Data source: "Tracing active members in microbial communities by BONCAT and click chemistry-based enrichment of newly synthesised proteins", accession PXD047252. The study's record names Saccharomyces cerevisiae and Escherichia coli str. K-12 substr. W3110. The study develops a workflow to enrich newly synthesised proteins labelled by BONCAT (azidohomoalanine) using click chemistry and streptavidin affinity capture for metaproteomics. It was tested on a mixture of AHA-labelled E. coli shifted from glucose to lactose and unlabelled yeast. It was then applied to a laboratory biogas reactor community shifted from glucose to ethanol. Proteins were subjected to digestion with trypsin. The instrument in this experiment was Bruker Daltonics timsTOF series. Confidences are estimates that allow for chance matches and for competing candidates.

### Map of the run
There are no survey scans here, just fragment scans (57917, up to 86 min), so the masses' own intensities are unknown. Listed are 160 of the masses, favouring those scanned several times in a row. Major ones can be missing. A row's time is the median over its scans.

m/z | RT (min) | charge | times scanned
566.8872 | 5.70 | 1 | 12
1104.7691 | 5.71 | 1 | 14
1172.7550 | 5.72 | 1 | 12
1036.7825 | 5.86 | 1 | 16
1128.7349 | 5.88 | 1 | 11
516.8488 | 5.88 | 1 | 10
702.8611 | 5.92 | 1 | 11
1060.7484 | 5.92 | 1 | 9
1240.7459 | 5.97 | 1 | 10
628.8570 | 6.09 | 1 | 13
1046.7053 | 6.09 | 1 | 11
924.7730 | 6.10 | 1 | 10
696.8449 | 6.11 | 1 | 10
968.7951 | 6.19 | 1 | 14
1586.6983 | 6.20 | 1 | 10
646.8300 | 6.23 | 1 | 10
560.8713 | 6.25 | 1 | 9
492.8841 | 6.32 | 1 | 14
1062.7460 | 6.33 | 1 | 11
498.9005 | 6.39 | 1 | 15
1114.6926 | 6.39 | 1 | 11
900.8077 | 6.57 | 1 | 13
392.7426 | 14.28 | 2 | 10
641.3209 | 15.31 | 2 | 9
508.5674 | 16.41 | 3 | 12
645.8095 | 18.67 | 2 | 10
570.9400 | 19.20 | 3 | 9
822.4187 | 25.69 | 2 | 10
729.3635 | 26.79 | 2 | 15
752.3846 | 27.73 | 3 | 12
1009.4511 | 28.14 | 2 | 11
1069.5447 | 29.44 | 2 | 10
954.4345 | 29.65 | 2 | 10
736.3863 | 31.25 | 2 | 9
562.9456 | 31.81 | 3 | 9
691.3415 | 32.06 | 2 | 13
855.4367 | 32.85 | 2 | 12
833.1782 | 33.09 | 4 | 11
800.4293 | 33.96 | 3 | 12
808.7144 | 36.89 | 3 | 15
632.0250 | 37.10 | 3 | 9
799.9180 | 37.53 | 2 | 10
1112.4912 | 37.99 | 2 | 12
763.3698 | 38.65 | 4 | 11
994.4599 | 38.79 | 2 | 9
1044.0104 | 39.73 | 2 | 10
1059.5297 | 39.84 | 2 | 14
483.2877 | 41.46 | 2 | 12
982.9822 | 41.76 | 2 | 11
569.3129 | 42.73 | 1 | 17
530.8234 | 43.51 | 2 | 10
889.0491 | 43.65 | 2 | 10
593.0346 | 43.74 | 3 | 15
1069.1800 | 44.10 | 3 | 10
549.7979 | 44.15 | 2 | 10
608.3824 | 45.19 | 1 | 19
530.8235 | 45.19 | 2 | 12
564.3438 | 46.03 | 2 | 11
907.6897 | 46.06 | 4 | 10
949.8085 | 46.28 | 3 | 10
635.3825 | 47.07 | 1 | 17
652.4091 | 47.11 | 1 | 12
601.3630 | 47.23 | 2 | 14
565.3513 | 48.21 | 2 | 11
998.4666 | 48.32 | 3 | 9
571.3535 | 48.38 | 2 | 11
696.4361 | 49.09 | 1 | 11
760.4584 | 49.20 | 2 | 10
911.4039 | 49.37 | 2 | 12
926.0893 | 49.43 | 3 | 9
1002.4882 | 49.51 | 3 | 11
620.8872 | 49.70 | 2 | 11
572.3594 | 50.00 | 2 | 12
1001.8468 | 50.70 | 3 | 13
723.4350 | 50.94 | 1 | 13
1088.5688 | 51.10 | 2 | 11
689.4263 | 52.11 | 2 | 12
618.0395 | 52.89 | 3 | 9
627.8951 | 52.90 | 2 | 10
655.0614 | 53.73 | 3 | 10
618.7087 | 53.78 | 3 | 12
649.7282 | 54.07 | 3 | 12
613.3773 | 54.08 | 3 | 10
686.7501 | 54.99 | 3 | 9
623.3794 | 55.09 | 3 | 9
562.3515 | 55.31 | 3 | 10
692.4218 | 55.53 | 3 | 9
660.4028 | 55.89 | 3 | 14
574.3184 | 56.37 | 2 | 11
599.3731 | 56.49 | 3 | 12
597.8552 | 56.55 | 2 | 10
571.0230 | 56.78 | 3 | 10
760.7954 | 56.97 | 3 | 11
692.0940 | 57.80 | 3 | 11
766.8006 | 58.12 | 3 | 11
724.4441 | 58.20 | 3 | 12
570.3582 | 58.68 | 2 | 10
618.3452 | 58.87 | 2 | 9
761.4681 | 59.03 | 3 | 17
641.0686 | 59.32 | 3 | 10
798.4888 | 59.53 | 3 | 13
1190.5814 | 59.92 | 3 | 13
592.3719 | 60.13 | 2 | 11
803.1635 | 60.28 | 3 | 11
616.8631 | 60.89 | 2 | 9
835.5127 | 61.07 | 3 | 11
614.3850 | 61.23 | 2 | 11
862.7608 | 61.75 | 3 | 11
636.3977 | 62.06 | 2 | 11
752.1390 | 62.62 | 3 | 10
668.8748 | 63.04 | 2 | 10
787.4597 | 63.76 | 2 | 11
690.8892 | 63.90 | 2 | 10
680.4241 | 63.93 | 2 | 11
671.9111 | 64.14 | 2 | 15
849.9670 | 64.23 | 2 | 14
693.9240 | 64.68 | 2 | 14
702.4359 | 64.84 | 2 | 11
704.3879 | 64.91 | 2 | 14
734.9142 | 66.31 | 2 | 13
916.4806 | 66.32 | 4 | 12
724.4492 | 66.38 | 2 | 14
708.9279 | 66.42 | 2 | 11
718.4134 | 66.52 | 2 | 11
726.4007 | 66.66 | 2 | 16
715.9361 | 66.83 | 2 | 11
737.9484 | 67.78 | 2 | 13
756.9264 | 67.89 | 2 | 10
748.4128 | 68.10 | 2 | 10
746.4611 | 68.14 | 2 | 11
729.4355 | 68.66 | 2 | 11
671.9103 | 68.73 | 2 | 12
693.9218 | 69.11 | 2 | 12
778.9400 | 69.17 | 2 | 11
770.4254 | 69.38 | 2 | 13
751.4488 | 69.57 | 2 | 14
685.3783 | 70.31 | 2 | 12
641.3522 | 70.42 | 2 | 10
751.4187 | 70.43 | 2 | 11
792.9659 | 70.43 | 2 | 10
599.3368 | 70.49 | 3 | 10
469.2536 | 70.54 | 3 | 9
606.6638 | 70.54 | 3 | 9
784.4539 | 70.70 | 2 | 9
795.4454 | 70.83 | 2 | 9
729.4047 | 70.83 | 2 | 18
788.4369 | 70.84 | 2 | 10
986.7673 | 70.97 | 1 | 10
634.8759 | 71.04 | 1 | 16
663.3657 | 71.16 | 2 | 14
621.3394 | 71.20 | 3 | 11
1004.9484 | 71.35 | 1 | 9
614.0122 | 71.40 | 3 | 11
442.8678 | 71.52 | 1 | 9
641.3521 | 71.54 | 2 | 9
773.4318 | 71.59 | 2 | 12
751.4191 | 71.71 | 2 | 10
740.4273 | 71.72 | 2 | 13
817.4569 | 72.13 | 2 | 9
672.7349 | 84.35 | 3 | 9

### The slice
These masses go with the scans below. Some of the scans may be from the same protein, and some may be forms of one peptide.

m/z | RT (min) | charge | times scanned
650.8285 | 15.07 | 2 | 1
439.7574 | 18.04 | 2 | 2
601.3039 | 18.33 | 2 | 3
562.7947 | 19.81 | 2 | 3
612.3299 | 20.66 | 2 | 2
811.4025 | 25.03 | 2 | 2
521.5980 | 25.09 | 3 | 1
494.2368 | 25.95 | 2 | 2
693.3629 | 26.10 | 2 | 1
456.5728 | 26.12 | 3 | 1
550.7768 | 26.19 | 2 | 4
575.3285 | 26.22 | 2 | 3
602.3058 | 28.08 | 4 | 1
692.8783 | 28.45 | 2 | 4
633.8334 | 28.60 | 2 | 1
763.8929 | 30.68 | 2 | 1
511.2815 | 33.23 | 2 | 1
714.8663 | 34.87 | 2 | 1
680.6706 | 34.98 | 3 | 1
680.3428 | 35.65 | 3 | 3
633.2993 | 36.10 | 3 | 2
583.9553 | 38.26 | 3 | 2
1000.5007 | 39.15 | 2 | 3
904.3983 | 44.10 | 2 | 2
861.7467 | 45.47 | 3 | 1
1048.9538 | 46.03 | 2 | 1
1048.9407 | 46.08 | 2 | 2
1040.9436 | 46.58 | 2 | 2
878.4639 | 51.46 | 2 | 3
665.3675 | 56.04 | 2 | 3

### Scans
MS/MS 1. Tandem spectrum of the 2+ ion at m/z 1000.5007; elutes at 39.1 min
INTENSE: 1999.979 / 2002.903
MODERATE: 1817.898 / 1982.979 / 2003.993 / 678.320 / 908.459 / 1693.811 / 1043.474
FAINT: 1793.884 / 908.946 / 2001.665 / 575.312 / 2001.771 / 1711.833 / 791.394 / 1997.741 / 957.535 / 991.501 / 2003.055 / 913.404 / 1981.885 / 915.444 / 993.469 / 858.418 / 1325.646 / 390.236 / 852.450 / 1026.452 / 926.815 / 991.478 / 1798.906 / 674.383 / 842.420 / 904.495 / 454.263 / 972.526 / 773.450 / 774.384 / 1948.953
Marked peaks:
678.320,y5
774.384,y6-NH3
791.394,y6
904.495,y7
908.459,y15²⁺
991.501,precursor-H2O²⁺
1798.906,y15-NH3
1999.979,precursor
Peptide call: SPHFNDAVDILIPDYQR
Est. probability: 0.65
Source protein: Methylglyoxal synthase (mgsA, P0A732), if the peptide is right

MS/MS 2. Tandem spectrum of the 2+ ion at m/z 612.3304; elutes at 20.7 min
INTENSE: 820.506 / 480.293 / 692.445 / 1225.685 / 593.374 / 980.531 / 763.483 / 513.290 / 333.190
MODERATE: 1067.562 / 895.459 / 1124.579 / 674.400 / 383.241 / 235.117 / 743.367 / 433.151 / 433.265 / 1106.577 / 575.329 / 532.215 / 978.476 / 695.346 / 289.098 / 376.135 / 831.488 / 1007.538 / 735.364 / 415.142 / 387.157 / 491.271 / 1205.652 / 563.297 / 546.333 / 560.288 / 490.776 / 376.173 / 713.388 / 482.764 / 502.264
Marked peaks:
235.117,int(PH)
289.098,int(C(cam)GA)
383.241,y3
480.293,y4
490.776,y9²⁺
532.215,b6
593.374,y5
692.445,y6
763.483,y7
820.506,y8
978.476,b10
980.531,y9
1067.562,y10
1106.577,y11-H2O
1124.579,y11
Peptide call: VGSC(cam)GAVLPHVK
Est. probability: 0.99
Source protein: Purine nucleoside phosphorylase DeoD-type (deoD, P0ABP9)

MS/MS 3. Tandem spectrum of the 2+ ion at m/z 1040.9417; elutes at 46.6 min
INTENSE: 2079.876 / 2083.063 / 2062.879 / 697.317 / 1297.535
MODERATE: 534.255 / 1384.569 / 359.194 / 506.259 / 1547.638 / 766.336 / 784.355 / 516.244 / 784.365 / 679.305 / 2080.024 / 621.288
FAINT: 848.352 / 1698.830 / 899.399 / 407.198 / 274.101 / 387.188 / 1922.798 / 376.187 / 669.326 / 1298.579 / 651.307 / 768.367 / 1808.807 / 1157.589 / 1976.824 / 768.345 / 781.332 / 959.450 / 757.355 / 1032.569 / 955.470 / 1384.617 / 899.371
Marked peaks:
274.101,b3
359.194,a4
376.187,int(DLF)
387.188,b4
407.198,y3
506.259,y4
516.244,b5-H2O
534.255,b5
621.288,y5
669.326,a6
679.305,b6-H2O
697.317,b6
766.336,b7-H2O
768.367,y6
784.355,b7
899.399,y7
1297.535,y11
1384.569,y12
1547.638,y13
1922.798,y16
1976.824,y17-NH3
Peptide call: SADLFYSPDGEMFDVMEK
Est. probability: 0.99
Source protein: Purine nucleoside phosphorylase DeoD-type (deoD, P0ABP9)

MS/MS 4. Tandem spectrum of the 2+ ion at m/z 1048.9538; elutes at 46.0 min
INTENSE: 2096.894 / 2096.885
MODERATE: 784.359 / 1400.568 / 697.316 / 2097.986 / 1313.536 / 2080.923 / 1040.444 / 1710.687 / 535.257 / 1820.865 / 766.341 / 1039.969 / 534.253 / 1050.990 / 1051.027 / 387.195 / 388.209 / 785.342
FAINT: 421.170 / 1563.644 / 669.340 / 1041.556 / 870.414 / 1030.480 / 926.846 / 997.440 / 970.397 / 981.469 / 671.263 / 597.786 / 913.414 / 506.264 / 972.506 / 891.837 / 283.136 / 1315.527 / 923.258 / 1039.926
Against scan 3, this peptide measures about 16.02 Da heavier. The peaks in common include that scan's b5, b6, b7 and y4. Moved by the same mass: that scan's y11 to 1313.536, y12 to 1400.568, y13 to 1563.644.
Marked peaks:
506.264,y4
534.253,b5
697.316,b6
766.341,b7-H2O
784.359,b7
1039.926,precursor-H2O²⁺
1040.444,precursor-NH3²⁺
1313.536,y11
1400.568,y12
1563.644,y13
1710.687,y14
2096.885,precursor
Peptide call: SADLFYSPDGEM(ox)FDVMEK
Est. probability: 0.70
Other candidates: SADLFYSPDGEMFDVM(ox)EK [0.05]
Same sequence; the site is what is uncertain.
Source protein: Purine nucleoside phosphorylase DeoD-type (deoD, P0ABP9), if the peptide is right

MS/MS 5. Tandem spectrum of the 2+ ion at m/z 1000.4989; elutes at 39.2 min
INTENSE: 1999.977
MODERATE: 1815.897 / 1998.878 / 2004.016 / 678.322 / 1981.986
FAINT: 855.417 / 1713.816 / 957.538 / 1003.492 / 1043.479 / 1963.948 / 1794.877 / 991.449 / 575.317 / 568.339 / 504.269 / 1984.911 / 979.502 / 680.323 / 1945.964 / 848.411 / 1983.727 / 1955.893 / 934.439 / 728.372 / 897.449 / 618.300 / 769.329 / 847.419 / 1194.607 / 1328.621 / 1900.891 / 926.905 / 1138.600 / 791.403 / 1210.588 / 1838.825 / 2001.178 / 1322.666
Marked peaks:
678.322,y5
769.329,b7
791.403,y6
1322.666,b12
1815.897,y15
1999.977,precursor
Peptide call: SPHFNDAVDILIPDYQR
Est. probability: 0.45
Source protein: Methylglyoxal synthase (mgsA, P0A732), if the peptide is right

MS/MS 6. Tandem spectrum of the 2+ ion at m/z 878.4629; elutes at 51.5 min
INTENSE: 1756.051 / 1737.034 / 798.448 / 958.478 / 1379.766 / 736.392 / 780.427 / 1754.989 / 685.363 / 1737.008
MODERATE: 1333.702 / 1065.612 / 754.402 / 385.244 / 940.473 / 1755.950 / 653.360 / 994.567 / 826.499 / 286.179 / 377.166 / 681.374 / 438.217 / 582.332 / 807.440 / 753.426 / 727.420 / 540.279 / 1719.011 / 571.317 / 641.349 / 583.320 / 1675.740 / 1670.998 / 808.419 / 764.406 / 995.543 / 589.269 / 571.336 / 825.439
Marked peaks:
286.179,b3
377.166,y4
385.244,b4
571.317,b5
685.363,b6
780.427,b7-H2O
798.448,b7
940.473,y10-H2O
958.478,y10
994.567,b9
1065.612,b10
1379.766,b13
Peptide call: LATVWNIPVATNVATAD
Est. probability: 0.99
Source protein: Methylglyoxal synthase (mgsA, P0A732)

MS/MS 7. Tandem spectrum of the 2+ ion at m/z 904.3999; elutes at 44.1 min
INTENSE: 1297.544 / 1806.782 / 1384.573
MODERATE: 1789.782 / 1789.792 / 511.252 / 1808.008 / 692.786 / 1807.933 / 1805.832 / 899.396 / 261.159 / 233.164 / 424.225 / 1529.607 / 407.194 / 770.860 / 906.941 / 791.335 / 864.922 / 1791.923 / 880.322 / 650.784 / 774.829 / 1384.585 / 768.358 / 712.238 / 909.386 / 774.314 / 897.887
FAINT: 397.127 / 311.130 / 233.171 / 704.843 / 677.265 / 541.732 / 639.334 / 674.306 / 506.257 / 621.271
Relative to scan 3, the neutral mass is about 273.08 Da lighter. The peaks in common include scan 3's y3, y4, y6, y7, y11 and y12. Shifted by that mass: that scan's b6 to 424.225 (b3 here).
Marked peaks:
233.164,a2
261.159,b2
407.194,y3
424.225,b3
506.257,y4
511.252,b4
692.786,y12²⁺
768.358,y6
774.314,y13²⁺
899.396,y7
909.386,b8
1297.544,y11
1384.573,y12
1529.607,y13-H2O
Peptide call: LFYSPDGEMFDVMEK
Est. probability: 0.99
Source protein: Purine nucleoside phosphorylase DeoD-type (deoD, P0ABP9)

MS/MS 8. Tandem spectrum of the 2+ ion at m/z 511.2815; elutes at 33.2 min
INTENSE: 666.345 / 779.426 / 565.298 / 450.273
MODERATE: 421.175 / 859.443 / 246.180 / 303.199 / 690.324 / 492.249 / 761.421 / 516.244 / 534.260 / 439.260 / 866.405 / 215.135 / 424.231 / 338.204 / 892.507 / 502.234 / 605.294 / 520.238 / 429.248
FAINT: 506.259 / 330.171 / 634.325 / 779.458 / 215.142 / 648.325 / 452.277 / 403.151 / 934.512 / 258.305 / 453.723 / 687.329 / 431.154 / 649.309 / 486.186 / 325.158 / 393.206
Marked peaks:
215.142,a2
246.180,y2
303.199,y3
325.158,y6-NH3²⁺
338.204,b3-H2O
439.260,b4-H2O
450.273,y4
565.298,y5
648.325,y6-H2O
649.309,y6-NH3
666.345,y6
761.421,y7-H2O
779.426,y7
892.507,y8
Peptide call: ELITDFGVK
Est. probability: 0.99
Source protein: Purine nucleoside phosphorylase DeoD-type (deoD, P0ABP9)

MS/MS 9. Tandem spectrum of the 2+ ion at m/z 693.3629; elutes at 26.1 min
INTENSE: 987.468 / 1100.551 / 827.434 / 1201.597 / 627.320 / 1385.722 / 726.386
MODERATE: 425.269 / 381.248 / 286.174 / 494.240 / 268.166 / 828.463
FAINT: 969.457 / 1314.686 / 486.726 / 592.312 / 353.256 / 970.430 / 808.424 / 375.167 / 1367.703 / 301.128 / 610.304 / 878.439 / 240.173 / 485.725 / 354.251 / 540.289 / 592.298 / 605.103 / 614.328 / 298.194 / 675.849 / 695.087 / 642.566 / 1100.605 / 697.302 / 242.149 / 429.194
Marked peaks:
268.166,b3-H2O
286.174,b3
375.167,int(TIC(cam))
381.248,b4-H2O
425.269,y3
485.725,y8-NH3²⁺
494.240,y8²⁺
540.289,y4
592.298,y10-H2O²⁺
610.304,y5-NH3
627.320,y5
726.386,y6
827.434,y7
969.457,y8-H2O
970.430,y8-NH3
987.468,y8
1100.551,y9
1201.597,y10
1314.686,y11
1385.722,precursor
Peptide call: ALTIC(cam)TVSDHIR
Est. probability: 0.99
Source protein: Purine nucleoside phosphorylase DeoD-type (deoD, P0ABP9)

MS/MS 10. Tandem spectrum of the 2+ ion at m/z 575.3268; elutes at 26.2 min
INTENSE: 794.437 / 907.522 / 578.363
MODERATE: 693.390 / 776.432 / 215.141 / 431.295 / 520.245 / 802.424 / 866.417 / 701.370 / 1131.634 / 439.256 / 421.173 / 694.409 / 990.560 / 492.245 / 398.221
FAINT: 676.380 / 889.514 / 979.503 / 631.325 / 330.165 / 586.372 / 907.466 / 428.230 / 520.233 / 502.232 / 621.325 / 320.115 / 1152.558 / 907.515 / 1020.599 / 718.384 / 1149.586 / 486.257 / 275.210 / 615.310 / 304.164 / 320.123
Compared with scan 8, the neutral mass is about 128.09 Da heavier. Shifted by that mass: that scan's y3 to 431.295 (y4 here), y4 to 578.363 (y5 here), y5 to 693.390 (y6 here), y6 to 794.437 (y7 here), y7 to 907.522 (y8 here).
Marked peaks:
215.141,a2
275.210,y2
304.164,int(FGV)
320.123,int(DFG)
330.165,int(ITD)
421.173,int(TDFG)
431.295,y4
439.256,b4-H2O
578.363,y5
693.390,y6
776.432,y7-H2O
794.437,y7
889.514,y8-H2O
907.522,y8
1020.599,y9
Peptide call: ELITDFGVKK
Est. probability: 0.99
Source protein: Purine nucleoside phosphorylase DeoD-type (deoD, P0ABP9)

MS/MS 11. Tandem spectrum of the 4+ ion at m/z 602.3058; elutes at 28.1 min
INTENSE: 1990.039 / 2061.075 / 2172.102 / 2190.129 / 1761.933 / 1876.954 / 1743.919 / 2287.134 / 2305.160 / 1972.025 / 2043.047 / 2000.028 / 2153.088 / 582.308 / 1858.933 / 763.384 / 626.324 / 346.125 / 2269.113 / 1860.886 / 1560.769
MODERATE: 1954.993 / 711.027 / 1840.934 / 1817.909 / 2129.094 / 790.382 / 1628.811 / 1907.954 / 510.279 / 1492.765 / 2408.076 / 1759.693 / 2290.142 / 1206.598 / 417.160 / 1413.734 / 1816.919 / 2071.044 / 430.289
Marked peaks:
346.125,b3
417.160,b4
510.279,y13³⁺
626.324,y16³⁺
1816.919,b16
1817.909,b16 isotope
1858.933,y16-H2O
1876.954,y16
1972.025,y17-H2O
1990.039,y17
2043.047,y18-H2O
2061.075,y18
2172.102,y19-H2O
2190.129,y19
Peptide call: DTEALANYLLRQLSLDAEENK
Est. probability: 0.90
Source protein: Inner kinetochore subunit WIP1 (WIP1, Q2V2P8, Saccharomyces cerevisiae)

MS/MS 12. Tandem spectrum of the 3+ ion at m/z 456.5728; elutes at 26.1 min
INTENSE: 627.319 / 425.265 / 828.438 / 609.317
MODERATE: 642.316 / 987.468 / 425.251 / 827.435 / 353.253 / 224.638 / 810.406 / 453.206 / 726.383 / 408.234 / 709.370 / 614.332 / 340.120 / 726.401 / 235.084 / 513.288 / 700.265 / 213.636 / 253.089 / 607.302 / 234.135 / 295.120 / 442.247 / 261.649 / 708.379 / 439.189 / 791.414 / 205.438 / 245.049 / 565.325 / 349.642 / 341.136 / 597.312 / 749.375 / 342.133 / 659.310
Relative to scan 9, this peptide measures about 18.01 Da lighter. Shared peaks include scan 9's y3, y5, y6, y7 and y8.
Marked peaks:
408.234,y3-NH3
425.265,y3
453.206,int(SDHI)
597.312,b11²⁺
609.317,y5-H2O
614.332,a6
627.319,y5
642.316,b6
708.379,y6-H2O
709.370,y6-NH3
726.383,y6
810.406,b8-H2O
827.435,y7
828.438,b8
987.468,y8
Peptide call: ALT(-h2o)IC(cam)TVSDHIR
Est. probability: 0.85
Source protein: Purine nucleoside phosphorylase DeoD-type (deoD, P0ABP9)

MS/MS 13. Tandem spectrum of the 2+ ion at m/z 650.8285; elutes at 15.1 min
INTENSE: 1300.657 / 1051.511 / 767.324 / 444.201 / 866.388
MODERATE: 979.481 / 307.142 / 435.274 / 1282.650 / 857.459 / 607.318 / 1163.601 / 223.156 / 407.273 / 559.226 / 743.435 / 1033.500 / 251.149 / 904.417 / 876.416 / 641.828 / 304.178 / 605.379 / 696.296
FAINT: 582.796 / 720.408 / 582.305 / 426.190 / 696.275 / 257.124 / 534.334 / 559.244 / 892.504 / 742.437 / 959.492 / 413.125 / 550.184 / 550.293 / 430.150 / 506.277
Marked peaks:
223.156,a2
251.149,b2
304.178,b3-H2O
307.142,y2
407.273,a4
413.125,int(DHC(cam))
426.190,y3-H2O
435.274,b4
444.201,y3
534.334,b5
550.184,int(HDHC(cam))
559.226,y4
582.305,y10²⁺
605.379,b6
641.828,precursor-H2O²⁺
696.296,y5
742.437,b7
767.324,y6
857.459,b8
866.388,y7
979.481,y8
1033.500,y9-NH3
1163.601,y10
1300.657,precursor
Peptide call: HIALVAHDHC(cam)K
Est. probability: 0.99
Source protein: Methylglyoxal synthase (mgsA, P0A732)

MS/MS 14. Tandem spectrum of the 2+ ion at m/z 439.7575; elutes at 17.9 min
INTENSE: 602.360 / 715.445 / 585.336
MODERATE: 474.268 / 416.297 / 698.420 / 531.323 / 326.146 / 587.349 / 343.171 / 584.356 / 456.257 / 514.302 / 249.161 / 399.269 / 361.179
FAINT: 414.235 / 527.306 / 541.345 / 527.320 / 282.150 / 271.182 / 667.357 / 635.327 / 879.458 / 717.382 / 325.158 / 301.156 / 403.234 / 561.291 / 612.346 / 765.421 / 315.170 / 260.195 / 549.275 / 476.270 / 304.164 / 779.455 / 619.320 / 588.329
Marked peaks:
249.161,a2
260.195,y2
301.156,b5-H2O²⁺
343.171,int(ADR)
399.269,y3-NH3
416.297,y3
456.257,int(LADR)
514.302,y4-NH3
531.323,y4
585.336,y5-NH3
602.360,y5
619.320,b5
698.420,y6-NH3
715.445,y6
Peptide call: YLADRLK
Est. probability: 0.95
Source protein: Methylglyoxal synthase (mgsA, P0A732)

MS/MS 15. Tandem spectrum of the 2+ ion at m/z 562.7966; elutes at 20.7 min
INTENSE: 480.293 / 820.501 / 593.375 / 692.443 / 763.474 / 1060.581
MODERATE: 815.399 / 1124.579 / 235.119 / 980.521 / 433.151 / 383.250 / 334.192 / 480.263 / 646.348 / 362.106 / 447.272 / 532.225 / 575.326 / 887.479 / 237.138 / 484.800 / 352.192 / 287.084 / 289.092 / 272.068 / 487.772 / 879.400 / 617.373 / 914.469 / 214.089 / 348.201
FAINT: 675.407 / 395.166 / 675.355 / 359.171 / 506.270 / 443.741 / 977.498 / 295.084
Compared with scan 2, this peptide measures about 99.07 Da lighter. The peaks in common include scan 2's y4, y5, y6, y7, y8 and y9. Shifted by that mass: that scan's b6 to 433.151 (b5 here), b10 to 879.400 (b9 here).
Marked peaks:
235.119,int(PH)
287.084,b3-H2O
348.201,int(LPH)
362.106,b4
433.151,b5
447.272,int(VLPH)
480.293,y4
532.225,b6
593.375,y5
675.407,y6-NH3
692.443,y6
763.474,y7
820.501,y8
879.400,b9
980.521,y9
1124.579,precursor
Peptide call: GSC(cam)GAVLPHVK
Est. probability: 0.99
Source protein: Purine nucleoside phosphorylase DeoD-type (deoD, P0ABP9)

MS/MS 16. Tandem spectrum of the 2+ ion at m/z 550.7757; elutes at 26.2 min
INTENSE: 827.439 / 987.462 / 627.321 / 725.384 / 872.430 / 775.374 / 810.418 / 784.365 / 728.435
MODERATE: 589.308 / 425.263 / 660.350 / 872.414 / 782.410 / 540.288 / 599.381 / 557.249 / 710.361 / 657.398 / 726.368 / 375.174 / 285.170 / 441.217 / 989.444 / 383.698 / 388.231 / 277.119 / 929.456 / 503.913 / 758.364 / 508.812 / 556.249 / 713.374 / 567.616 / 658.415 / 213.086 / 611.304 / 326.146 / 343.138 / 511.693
Relative to scan 9, this peptide measures about 285.17 Da lighter. The peaks in common include scan 9's y3, y4, y5, y7 and y8.
Marked peaks:
375.174,b3
425.263,y3
540.288,y4
627.321,y5
810.418,y7-NH3
827.439,y7
987.462,y8
Peptide call: IC(cam)TVSDHIR
Est. probability: 0.99
Source protein: Purine nucleoside phosphorylase DeoD-type (deoD, P0ABP9)

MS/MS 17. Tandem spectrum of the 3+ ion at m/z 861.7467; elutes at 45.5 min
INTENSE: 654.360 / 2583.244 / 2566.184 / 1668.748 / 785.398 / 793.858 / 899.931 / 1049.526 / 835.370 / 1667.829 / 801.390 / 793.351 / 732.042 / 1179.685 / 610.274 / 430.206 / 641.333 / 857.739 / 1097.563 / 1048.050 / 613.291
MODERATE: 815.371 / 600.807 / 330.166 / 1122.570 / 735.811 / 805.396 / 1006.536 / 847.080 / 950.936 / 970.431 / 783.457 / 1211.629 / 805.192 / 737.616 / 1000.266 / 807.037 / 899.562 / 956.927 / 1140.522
Marked peaks:
654.360,y6
785.398,y7
793.351,b15²⁺
793.858,b15²⁺ isotope
801.390,y15²⁺
1211.629,y11
Peptide call: ATPHINAEM(ox)GDFADVVLMPGDPLR picked at isotope +1
Est. probability: 0.30
Other candidates: ATPHIN(deam)AEM(ox)GDFADVVLMPGDPLR [0.25]
Either deamidation, or the instrument picked a heavier isotope.
Source protein: Purine nucleoside phosphorylase DeoD-type (deoD, P0ABP9), if the peptide is right

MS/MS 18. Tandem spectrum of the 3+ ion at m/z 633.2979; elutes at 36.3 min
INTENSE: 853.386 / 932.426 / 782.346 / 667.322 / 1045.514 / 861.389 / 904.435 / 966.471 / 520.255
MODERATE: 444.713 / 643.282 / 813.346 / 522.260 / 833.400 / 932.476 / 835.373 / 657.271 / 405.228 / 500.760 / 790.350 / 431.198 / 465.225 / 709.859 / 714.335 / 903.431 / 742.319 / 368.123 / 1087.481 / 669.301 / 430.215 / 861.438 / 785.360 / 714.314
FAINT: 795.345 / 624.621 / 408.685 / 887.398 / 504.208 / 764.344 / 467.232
Marked peaks:
405.228,y3
431.198,b7²⁺
520.255,y4
643.282,b5
667.322,y5
764.344,y6-H2O
782.346,y6
790.350,b6
835.373,y7-H2O
853.386,y7
861.389,b7
904.435,a8
932.426,b8
966.471,y8
1045.514,b9
Peptide call: FKDHDFAAIADFDMVR
Est. probability: 0.99
Source protein: Purine nucleoside phosphorylase DeoD-type (deoD, P0ABP9)

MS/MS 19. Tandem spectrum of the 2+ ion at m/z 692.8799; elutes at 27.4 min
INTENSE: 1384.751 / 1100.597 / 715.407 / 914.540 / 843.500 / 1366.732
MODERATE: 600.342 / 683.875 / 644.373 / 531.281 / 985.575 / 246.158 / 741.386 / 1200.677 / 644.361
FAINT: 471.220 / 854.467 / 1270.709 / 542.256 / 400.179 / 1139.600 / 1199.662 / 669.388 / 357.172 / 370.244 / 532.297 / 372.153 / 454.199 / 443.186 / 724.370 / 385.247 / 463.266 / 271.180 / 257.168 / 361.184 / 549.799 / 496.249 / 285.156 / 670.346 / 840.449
Marked peaks:
246.158,y2
285.156,b3
361.184,y3
370.244,int(KALG)
400.179,b4
454.199,b5-NH3
471.220,b5
531.281,y5
542.256,b6
600.342,y12²⁺
644.373,y6
670.346,b7
683.875,precursor-H2O²⁺
715.407,y7
724.370,b8-NH3
741.386,b8
843.500,y8
854.467,b9
914.540,y9
985.575,y10
1100.597,y11
1139.600,b12
1199.662,y12
1270.709,y13
1384.751,precursor
Peptide call: NAVDAAKALGIDAR
Est. probability: 0.99
Source protein: Purine nucleoside phosphorylase DeoD-type (deoD, P0ABP9)

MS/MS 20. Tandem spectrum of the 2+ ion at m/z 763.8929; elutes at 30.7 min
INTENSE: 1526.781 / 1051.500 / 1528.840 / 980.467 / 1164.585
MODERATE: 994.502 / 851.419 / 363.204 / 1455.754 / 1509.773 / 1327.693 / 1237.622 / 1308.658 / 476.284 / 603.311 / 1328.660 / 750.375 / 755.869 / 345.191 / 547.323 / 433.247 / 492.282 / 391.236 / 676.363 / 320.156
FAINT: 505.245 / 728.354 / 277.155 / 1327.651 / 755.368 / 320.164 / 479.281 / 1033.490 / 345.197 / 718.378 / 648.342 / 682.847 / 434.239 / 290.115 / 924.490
Marked peaks:
277.155,int(YI)
345.191,b3-H2O
363.204,b3
476.284,b4
547.323,b5
603.311,y5
676.363,b6
750.375,y6
851.419,y7
924.490,b8
980.467,y8
1033.490,y9-H2O
1051.500,y9
1164.585,y10
1327.651,y11
1455.754,y12
1526.781,precursor
Peptide call: AKYIAETFLEDAR
Est. probability: 0.99
Source protein: Purine nucleoside phosphorylase DeoD-type (deoD, P0ABP9)

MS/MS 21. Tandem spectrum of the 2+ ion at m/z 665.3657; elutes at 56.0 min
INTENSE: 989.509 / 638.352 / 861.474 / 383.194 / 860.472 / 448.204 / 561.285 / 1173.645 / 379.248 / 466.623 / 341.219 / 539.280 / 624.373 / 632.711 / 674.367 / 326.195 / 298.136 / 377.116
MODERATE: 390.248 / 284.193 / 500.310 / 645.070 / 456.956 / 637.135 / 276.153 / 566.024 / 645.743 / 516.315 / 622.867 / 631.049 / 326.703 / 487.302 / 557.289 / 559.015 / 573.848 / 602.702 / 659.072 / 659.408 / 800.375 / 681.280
Marked peaks:
276.153,y2
284.193,int(LLG)
341.219,b3
448.204,y4
539.280,b5-H2O
557.289,b5
561.285,y5
638.352,b6-H2O
674.367,y6
860.472,y8
989.509,y9
1173.645,y11
Peptide call: (carb)-IALESVLLGDKE
Est. probability: 0.85
Source protein: Purine nucleoside phosphorylase DeoD-type (deoD, P0ABP9)

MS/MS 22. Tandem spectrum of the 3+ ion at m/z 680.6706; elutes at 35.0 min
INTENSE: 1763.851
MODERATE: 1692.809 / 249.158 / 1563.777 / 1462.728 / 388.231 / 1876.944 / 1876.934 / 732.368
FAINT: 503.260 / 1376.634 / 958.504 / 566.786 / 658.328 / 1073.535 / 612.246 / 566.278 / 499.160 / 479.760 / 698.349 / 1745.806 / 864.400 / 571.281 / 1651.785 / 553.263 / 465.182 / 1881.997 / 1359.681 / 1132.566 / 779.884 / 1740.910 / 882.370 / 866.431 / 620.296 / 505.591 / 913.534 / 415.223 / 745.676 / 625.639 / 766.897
Marked peaks:
249.158,a2
388.231,y3
479.760,y8²⁺
503.260,y4
658.328,y11²⁺
958.504,y8
1073.535,y9
1462.728,y12
1563.777,y13
1692.809,y14
1763.851,y15
1876.944,y16
Peptide call: YIAETFLEDAREVN(deam)NVR
Est. probability: 0.95
Source protein: Purine nucleoside phosphorylase DeoD-type (deoD, P0ABP9)

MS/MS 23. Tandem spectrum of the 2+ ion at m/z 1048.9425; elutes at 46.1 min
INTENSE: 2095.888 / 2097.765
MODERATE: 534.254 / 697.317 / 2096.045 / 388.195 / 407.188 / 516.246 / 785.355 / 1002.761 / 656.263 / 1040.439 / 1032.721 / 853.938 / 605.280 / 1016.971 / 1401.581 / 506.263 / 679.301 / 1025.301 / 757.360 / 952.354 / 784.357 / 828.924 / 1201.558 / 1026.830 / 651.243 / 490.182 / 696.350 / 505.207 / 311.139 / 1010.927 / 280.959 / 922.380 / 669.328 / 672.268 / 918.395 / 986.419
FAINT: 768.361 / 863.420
Against scan 3, this peptide measures about 16.00 Da heavier. The peaks in common include scan 3's b5, b6, b7, y3, y4 and y6.
Marked peaks:
407.188,y3
506.263,y4
516.246,b5-H2O
534.254,b5
679.301,b6-H2O
697.317,b6
768.361,y6
784.357,b7
1040.439,precursor-NH3²⁺
Peptide call: SADLFYSPDGEM(ox)FDVMEK
Est. probability: 0.90
Source protein: Purine nucleoside phosphorylase DeoD-type (deoD, P0ABP9)

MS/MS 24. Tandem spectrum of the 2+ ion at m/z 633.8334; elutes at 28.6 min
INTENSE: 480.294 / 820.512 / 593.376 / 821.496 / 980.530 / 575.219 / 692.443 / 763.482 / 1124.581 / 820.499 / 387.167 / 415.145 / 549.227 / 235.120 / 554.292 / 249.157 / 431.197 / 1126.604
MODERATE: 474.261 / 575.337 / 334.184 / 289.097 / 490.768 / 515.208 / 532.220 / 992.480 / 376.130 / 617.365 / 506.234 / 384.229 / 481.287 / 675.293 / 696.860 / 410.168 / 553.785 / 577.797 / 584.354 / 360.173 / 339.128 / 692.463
Relative to scan 2, the neutral mass is about 43.01 Da heavier. Shared peaks include that scan's y4, y5, y6, y7, y8, y9, y9²⁺ and y11. Moved by the same mass: that scan's b6 to 575.219.
Marked peaks:
235.120,int(PH)
289.097,int(C(cam)GA)
334.184,int(PHV)
480.294,y4
490.768,y9²⁺
553.785,y11-H2O²⁺
575.219,b6
593.376,y5
692.443,y6
763.482,y7
820.499,y8
980.530,y9
1124.581,y11
Peptide call: (carb)-VGSC(cam)GAVLPHVK
Est. probability: 0.85
Source protein: Purine nucleoside phosphorylase DeoD-type (deoD, P0ABP9)

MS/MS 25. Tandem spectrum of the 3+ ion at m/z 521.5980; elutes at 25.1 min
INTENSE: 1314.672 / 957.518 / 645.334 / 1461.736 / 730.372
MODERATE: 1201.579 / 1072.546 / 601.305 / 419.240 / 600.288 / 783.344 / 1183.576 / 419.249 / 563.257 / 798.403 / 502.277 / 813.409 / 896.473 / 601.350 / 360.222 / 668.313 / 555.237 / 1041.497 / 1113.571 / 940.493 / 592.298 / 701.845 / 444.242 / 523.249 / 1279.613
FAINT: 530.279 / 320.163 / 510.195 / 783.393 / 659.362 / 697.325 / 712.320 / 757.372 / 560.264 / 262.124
Marked peaks:
502.277,y4
592.298,y10-H2O²⁺
601.305,y10²⁺
601.350,y5
730.372,y6
940.493,y8-NH3
957.518,y8
1072.546,y9
1183.576,y10-H2O
1201.579,y10
1314.672,y11
1461.736,y12
Peptide call: TFLEDAREVNNVR
Est. probability: 0.99
Source protein: Purine nucleoside phosphorylase DeoD-type (deoD, P0ABP9)

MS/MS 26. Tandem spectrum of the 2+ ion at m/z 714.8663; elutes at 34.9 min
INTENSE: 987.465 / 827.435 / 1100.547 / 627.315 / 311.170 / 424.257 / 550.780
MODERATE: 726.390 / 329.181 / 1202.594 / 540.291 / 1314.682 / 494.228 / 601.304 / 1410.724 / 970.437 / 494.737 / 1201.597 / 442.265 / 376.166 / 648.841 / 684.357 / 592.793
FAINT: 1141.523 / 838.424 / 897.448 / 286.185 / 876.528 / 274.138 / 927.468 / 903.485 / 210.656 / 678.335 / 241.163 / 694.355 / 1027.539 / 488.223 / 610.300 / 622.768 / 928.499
Compared with scan 9, the neutral mass is about 43.01 Da heavier. The peaks in common include scan 9's y5, y6, y7, y8, y8²⁺, y9, y10 and y11. Moved by the same mass: that scan's b3 to 329.181.
Marked peaks:
311.170,b3-H2O
329.181,b3
424.257,b4-H2O
442.265,b4
494.228,y8²⁺
540.291,y4
550.780,y9²⁺
592.793,y10-NH3²⁺
601.304,y10²⁺
610.300,y5-NH3
627.315,y5
648.841,y11-H2O²⁺
726.390,y6
827.435,y7
970.437,y8-NH3
987.465,y8
1100.547,y9
1141.523,b10
1201.597,y10
1314.682,y11
Peptide call: (carb)-ALTIC(cam)TVSDHIR
Est. probability: 0.90
Source protein: Purine nucleoside phosphorylase DeoD-type (deoD, P0ABP9)

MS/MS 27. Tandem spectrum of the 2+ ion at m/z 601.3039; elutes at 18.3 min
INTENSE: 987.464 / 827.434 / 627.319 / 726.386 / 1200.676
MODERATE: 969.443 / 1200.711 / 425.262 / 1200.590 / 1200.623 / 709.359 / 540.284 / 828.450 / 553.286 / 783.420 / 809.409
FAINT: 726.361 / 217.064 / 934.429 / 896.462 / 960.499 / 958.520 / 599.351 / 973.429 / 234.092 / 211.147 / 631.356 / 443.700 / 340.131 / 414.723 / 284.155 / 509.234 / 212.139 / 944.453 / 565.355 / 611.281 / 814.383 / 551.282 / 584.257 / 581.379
Compared with scan 16, this peptide measures about 101.06 Da heavier. Recurring here: scan 16's y3, y4, y5, y7 and y8.
Marked peaks:
425.262,y3
540.284,y4
627.319,y5
709.359,y6-NH3
726.386,y6
827.434,y7
987.464,y8
Peptide call: TIC(cam)TVSDHIR
Est. probability: 0.99
Source protein: Purine nucleoside phosphorylase DeoD-type (deoD, P0ABP9)

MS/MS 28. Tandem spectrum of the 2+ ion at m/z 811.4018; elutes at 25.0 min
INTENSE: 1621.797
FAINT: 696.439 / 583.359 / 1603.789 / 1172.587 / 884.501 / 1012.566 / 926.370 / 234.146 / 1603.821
Marked peaks:
234.146,y2
583.359,b5
696.439,b6
884.501,b8
926.370,y9
1012.566,b10
1172.587,b11
1621.797,precursor
Peptide call: LRDVVIGMGAC(cam)TDSK
Est. probability: 0.90
Source protein: Purine nucleoside phosphorylase DeoD-type (deoD, P0ABP9)

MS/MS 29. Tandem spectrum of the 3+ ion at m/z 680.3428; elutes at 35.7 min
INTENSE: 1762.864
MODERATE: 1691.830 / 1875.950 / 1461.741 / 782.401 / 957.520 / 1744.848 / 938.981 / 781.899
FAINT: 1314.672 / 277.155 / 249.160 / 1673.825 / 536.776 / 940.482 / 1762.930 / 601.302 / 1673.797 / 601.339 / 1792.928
Relative to scan 22, the neutral mass is about 0.98 Da lighter. Shifted by that mass: scan 22's y8 to 957.520, y12 to 1461.741, y14 to 1691.830, y15 to 1762.864, y16 to 1875.950.
Marked peaks:
249.160,a2
277.155,b2
536.776,y9²⁺
601.302,y10²⁺
601.339,y5
781.899,y13²⁺
782.401,y13²⁺ isotope
940.482,y8-NH3
957.520,y8
1314.672,y11
1461.741,y12
1673.825,y14-H2O
1691.830,y14
1744.848,y15-H2O
1762.864,y15
1875.950,y16
Peptide call: YIAETFLEDAREVNNVR
Est. probability: 0.99
Source protein: Purine nucleoside phosphorylase DeoD-type (deoD, P0ABP9)

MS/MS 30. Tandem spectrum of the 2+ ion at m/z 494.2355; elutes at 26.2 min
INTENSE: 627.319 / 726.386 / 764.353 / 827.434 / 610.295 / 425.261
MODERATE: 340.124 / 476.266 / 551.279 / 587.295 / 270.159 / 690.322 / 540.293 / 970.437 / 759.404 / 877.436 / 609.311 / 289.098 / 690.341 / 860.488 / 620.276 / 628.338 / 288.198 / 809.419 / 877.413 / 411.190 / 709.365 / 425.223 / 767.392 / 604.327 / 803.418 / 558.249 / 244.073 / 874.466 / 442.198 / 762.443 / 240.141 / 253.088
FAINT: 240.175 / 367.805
Compared with scan 16, the neutral mass is about 113.08 Da lighter. Shared peaks include scan 16's y3, y4, y5 and y7.
Marked peaks:
244.073,b2-H2O
288.198,y2
340.124,int(SDH)
425.261,y3
540.293,y4
609.311,y5-H2O
610.295,y5-NH3
627.319,y5
709.365,y6-NH3
726.386,y6
809.419,y7-H2O
827.434,y7
Peptide call: C(cam)TVSDHIR
Est. probability: 0.99
Source protein: Purine nucleoside phosphorylase DeoD-type (deoD, P0ABP9)

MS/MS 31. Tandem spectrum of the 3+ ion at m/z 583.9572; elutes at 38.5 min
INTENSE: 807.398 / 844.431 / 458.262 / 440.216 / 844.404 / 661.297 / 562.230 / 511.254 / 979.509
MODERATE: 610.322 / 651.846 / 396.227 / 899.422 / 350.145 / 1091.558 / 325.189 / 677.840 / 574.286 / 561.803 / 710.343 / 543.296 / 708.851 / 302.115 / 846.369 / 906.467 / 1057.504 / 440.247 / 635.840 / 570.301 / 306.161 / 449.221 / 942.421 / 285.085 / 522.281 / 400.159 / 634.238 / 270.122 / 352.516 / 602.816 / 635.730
Marked peaks:
306.161,a2
325.189,int(PLN)
350.145,int(PHD)
440.216,int(DPLN)
440.247,y4-H2O
458.262,y4
602.816,y11²⁺
661.297,int(PHDPDV)
708.851,y13²⁺
710.343,y6
807.398,y7
844.404,b7
906.467,y8
1091.558,y10
Peptide call: FWDPLNAVPHDPDVK
Est. probability: 0.99
Source protein: Methylglyoxal synthase (mgsA, P0A732)

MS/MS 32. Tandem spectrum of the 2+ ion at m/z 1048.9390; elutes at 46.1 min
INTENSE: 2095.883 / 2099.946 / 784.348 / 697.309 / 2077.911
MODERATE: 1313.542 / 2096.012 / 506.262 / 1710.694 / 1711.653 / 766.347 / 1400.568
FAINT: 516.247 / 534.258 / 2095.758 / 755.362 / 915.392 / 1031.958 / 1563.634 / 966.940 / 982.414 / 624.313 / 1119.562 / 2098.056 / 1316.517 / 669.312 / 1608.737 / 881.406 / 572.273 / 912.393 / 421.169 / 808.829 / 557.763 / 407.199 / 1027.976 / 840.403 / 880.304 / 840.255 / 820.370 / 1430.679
The same precursor as scan 23 and at about the same time. Recurring here: scan 23's b5, b6, b7, y3 and y4.
Marked peaks:
407.199,y3
506.262,y4
516.247,b5-H2O
534.258,b5
697.309,b6
766.347,b7-H2O
784.348,b7
881.406,b8
912.393,y15²⁺
915.392,y7
1313.542,y11
1400.568,y12
1563.634,y13
1710.694,y14
Peptide call: SADLFYSPDGEM(ox)FDVMEK
Est. probability: 0.98
Source protein: Purine nucleoside phosphorylase DeoD-type (deoD, P0ABP9)

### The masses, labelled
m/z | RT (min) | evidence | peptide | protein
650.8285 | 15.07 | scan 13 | HIALVAHDHC(cam)K | mgsA
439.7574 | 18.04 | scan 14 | YLADRLK | mgsA
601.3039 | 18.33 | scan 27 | TIC(cam)TVSDHIR | deoD
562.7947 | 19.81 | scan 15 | GSC(cam)GAVLPHVK | deoD
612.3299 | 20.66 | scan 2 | VGSC(cam)GAVLPHVK | deoD
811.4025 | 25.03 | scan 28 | LRDVVIGMGAC(cam)TDSK | deoD
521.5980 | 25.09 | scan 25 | TFLEDAREVNNVR | deoD
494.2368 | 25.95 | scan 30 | C(cam)TVSDHIR | deoD
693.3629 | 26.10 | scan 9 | ALTIC(cam)TVSDHIR | deoD
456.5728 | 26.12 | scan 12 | ALT(-h2o)IC(cam)TVSDHIR | deoD
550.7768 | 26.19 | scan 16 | IC(cam)TVSDHIR | deoD
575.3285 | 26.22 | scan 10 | ELITDFGVKK | deoD
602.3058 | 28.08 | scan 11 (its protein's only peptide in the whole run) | DTEALANYLLRQLSLDAEENK | WIP1 (rests on one peptide)
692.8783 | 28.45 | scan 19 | NAVDAAKALGIDAR | deoD
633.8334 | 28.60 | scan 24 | (carb)-VGSC(cam)GAVLPHVK | deoD
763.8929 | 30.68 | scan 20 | AKYIAETFLEDAR | deoD
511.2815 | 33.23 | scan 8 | ELITDFGVK | deoD
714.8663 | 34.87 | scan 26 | (carb)-ALTIC(cam)TVSDHIR | deoD
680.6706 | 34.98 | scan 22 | YIAETFLEDAREVN(deam)NVR | deoD
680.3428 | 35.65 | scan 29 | YIAETFLEDAREVNNVR | deoD
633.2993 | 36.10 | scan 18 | FKDHDFAAIADFDMVR | deoD
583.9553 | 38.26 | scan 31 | FWDPLNAVPHDPDVK | mgsA
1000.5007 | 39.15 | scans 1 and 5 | SPHFNDAVDILIPDYQR (uncertain) | mgsA, if the peptide is right
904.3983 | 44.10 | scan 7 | LFYSPDGEMFDVMEK | deoD
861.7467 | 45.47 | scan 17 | ATPHINAEM(ox)GDFADVVLMPGDPLR picked at isotope +1 (only a guess) | deoD, if the peptide is right
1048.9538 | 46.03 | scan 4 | SADLFYSPDGEM(ox)FDVMEK (uncertain) | deoD, if the peptide is right
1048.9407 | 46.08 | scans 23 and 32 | SADLFYSPDGEM(ox)FDVMEK | deoD
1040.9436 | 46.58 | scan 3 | SADLFYSPDGEMFDVMEK | deoD
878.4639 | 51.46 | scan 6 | LATVWNIPVATNVATAD | mgsA
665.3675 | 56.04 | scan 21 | (carb)-IALESVLLGDKE | deoD

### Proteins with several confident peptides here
- Scans 2, 3, 7, 8, 9, 10, 12, 15, 16, 18, 19, 20, 21, 22, 23, 24, 25, 26, 27, 28, 29, 30 and 32: 17 peptides of Purine nucleoside phosphorylase DeoD-type (deoD, P0ABP9). These scans cover residues 26-44, 76-85, 89-115, 121-150, 156-173, 197-208 and 228-239 of its 239 residues. Scans 4 and 17 may belong here too.
- Scans 6, 13, 14 and 31: 4 peptides of Methylglyoxal synthase (mgsA, P0A732). These scans cover residues 13-23, 89-103, 108-124 and 146-152 of its 152 residues. Scans 1 and 5 may belong here too.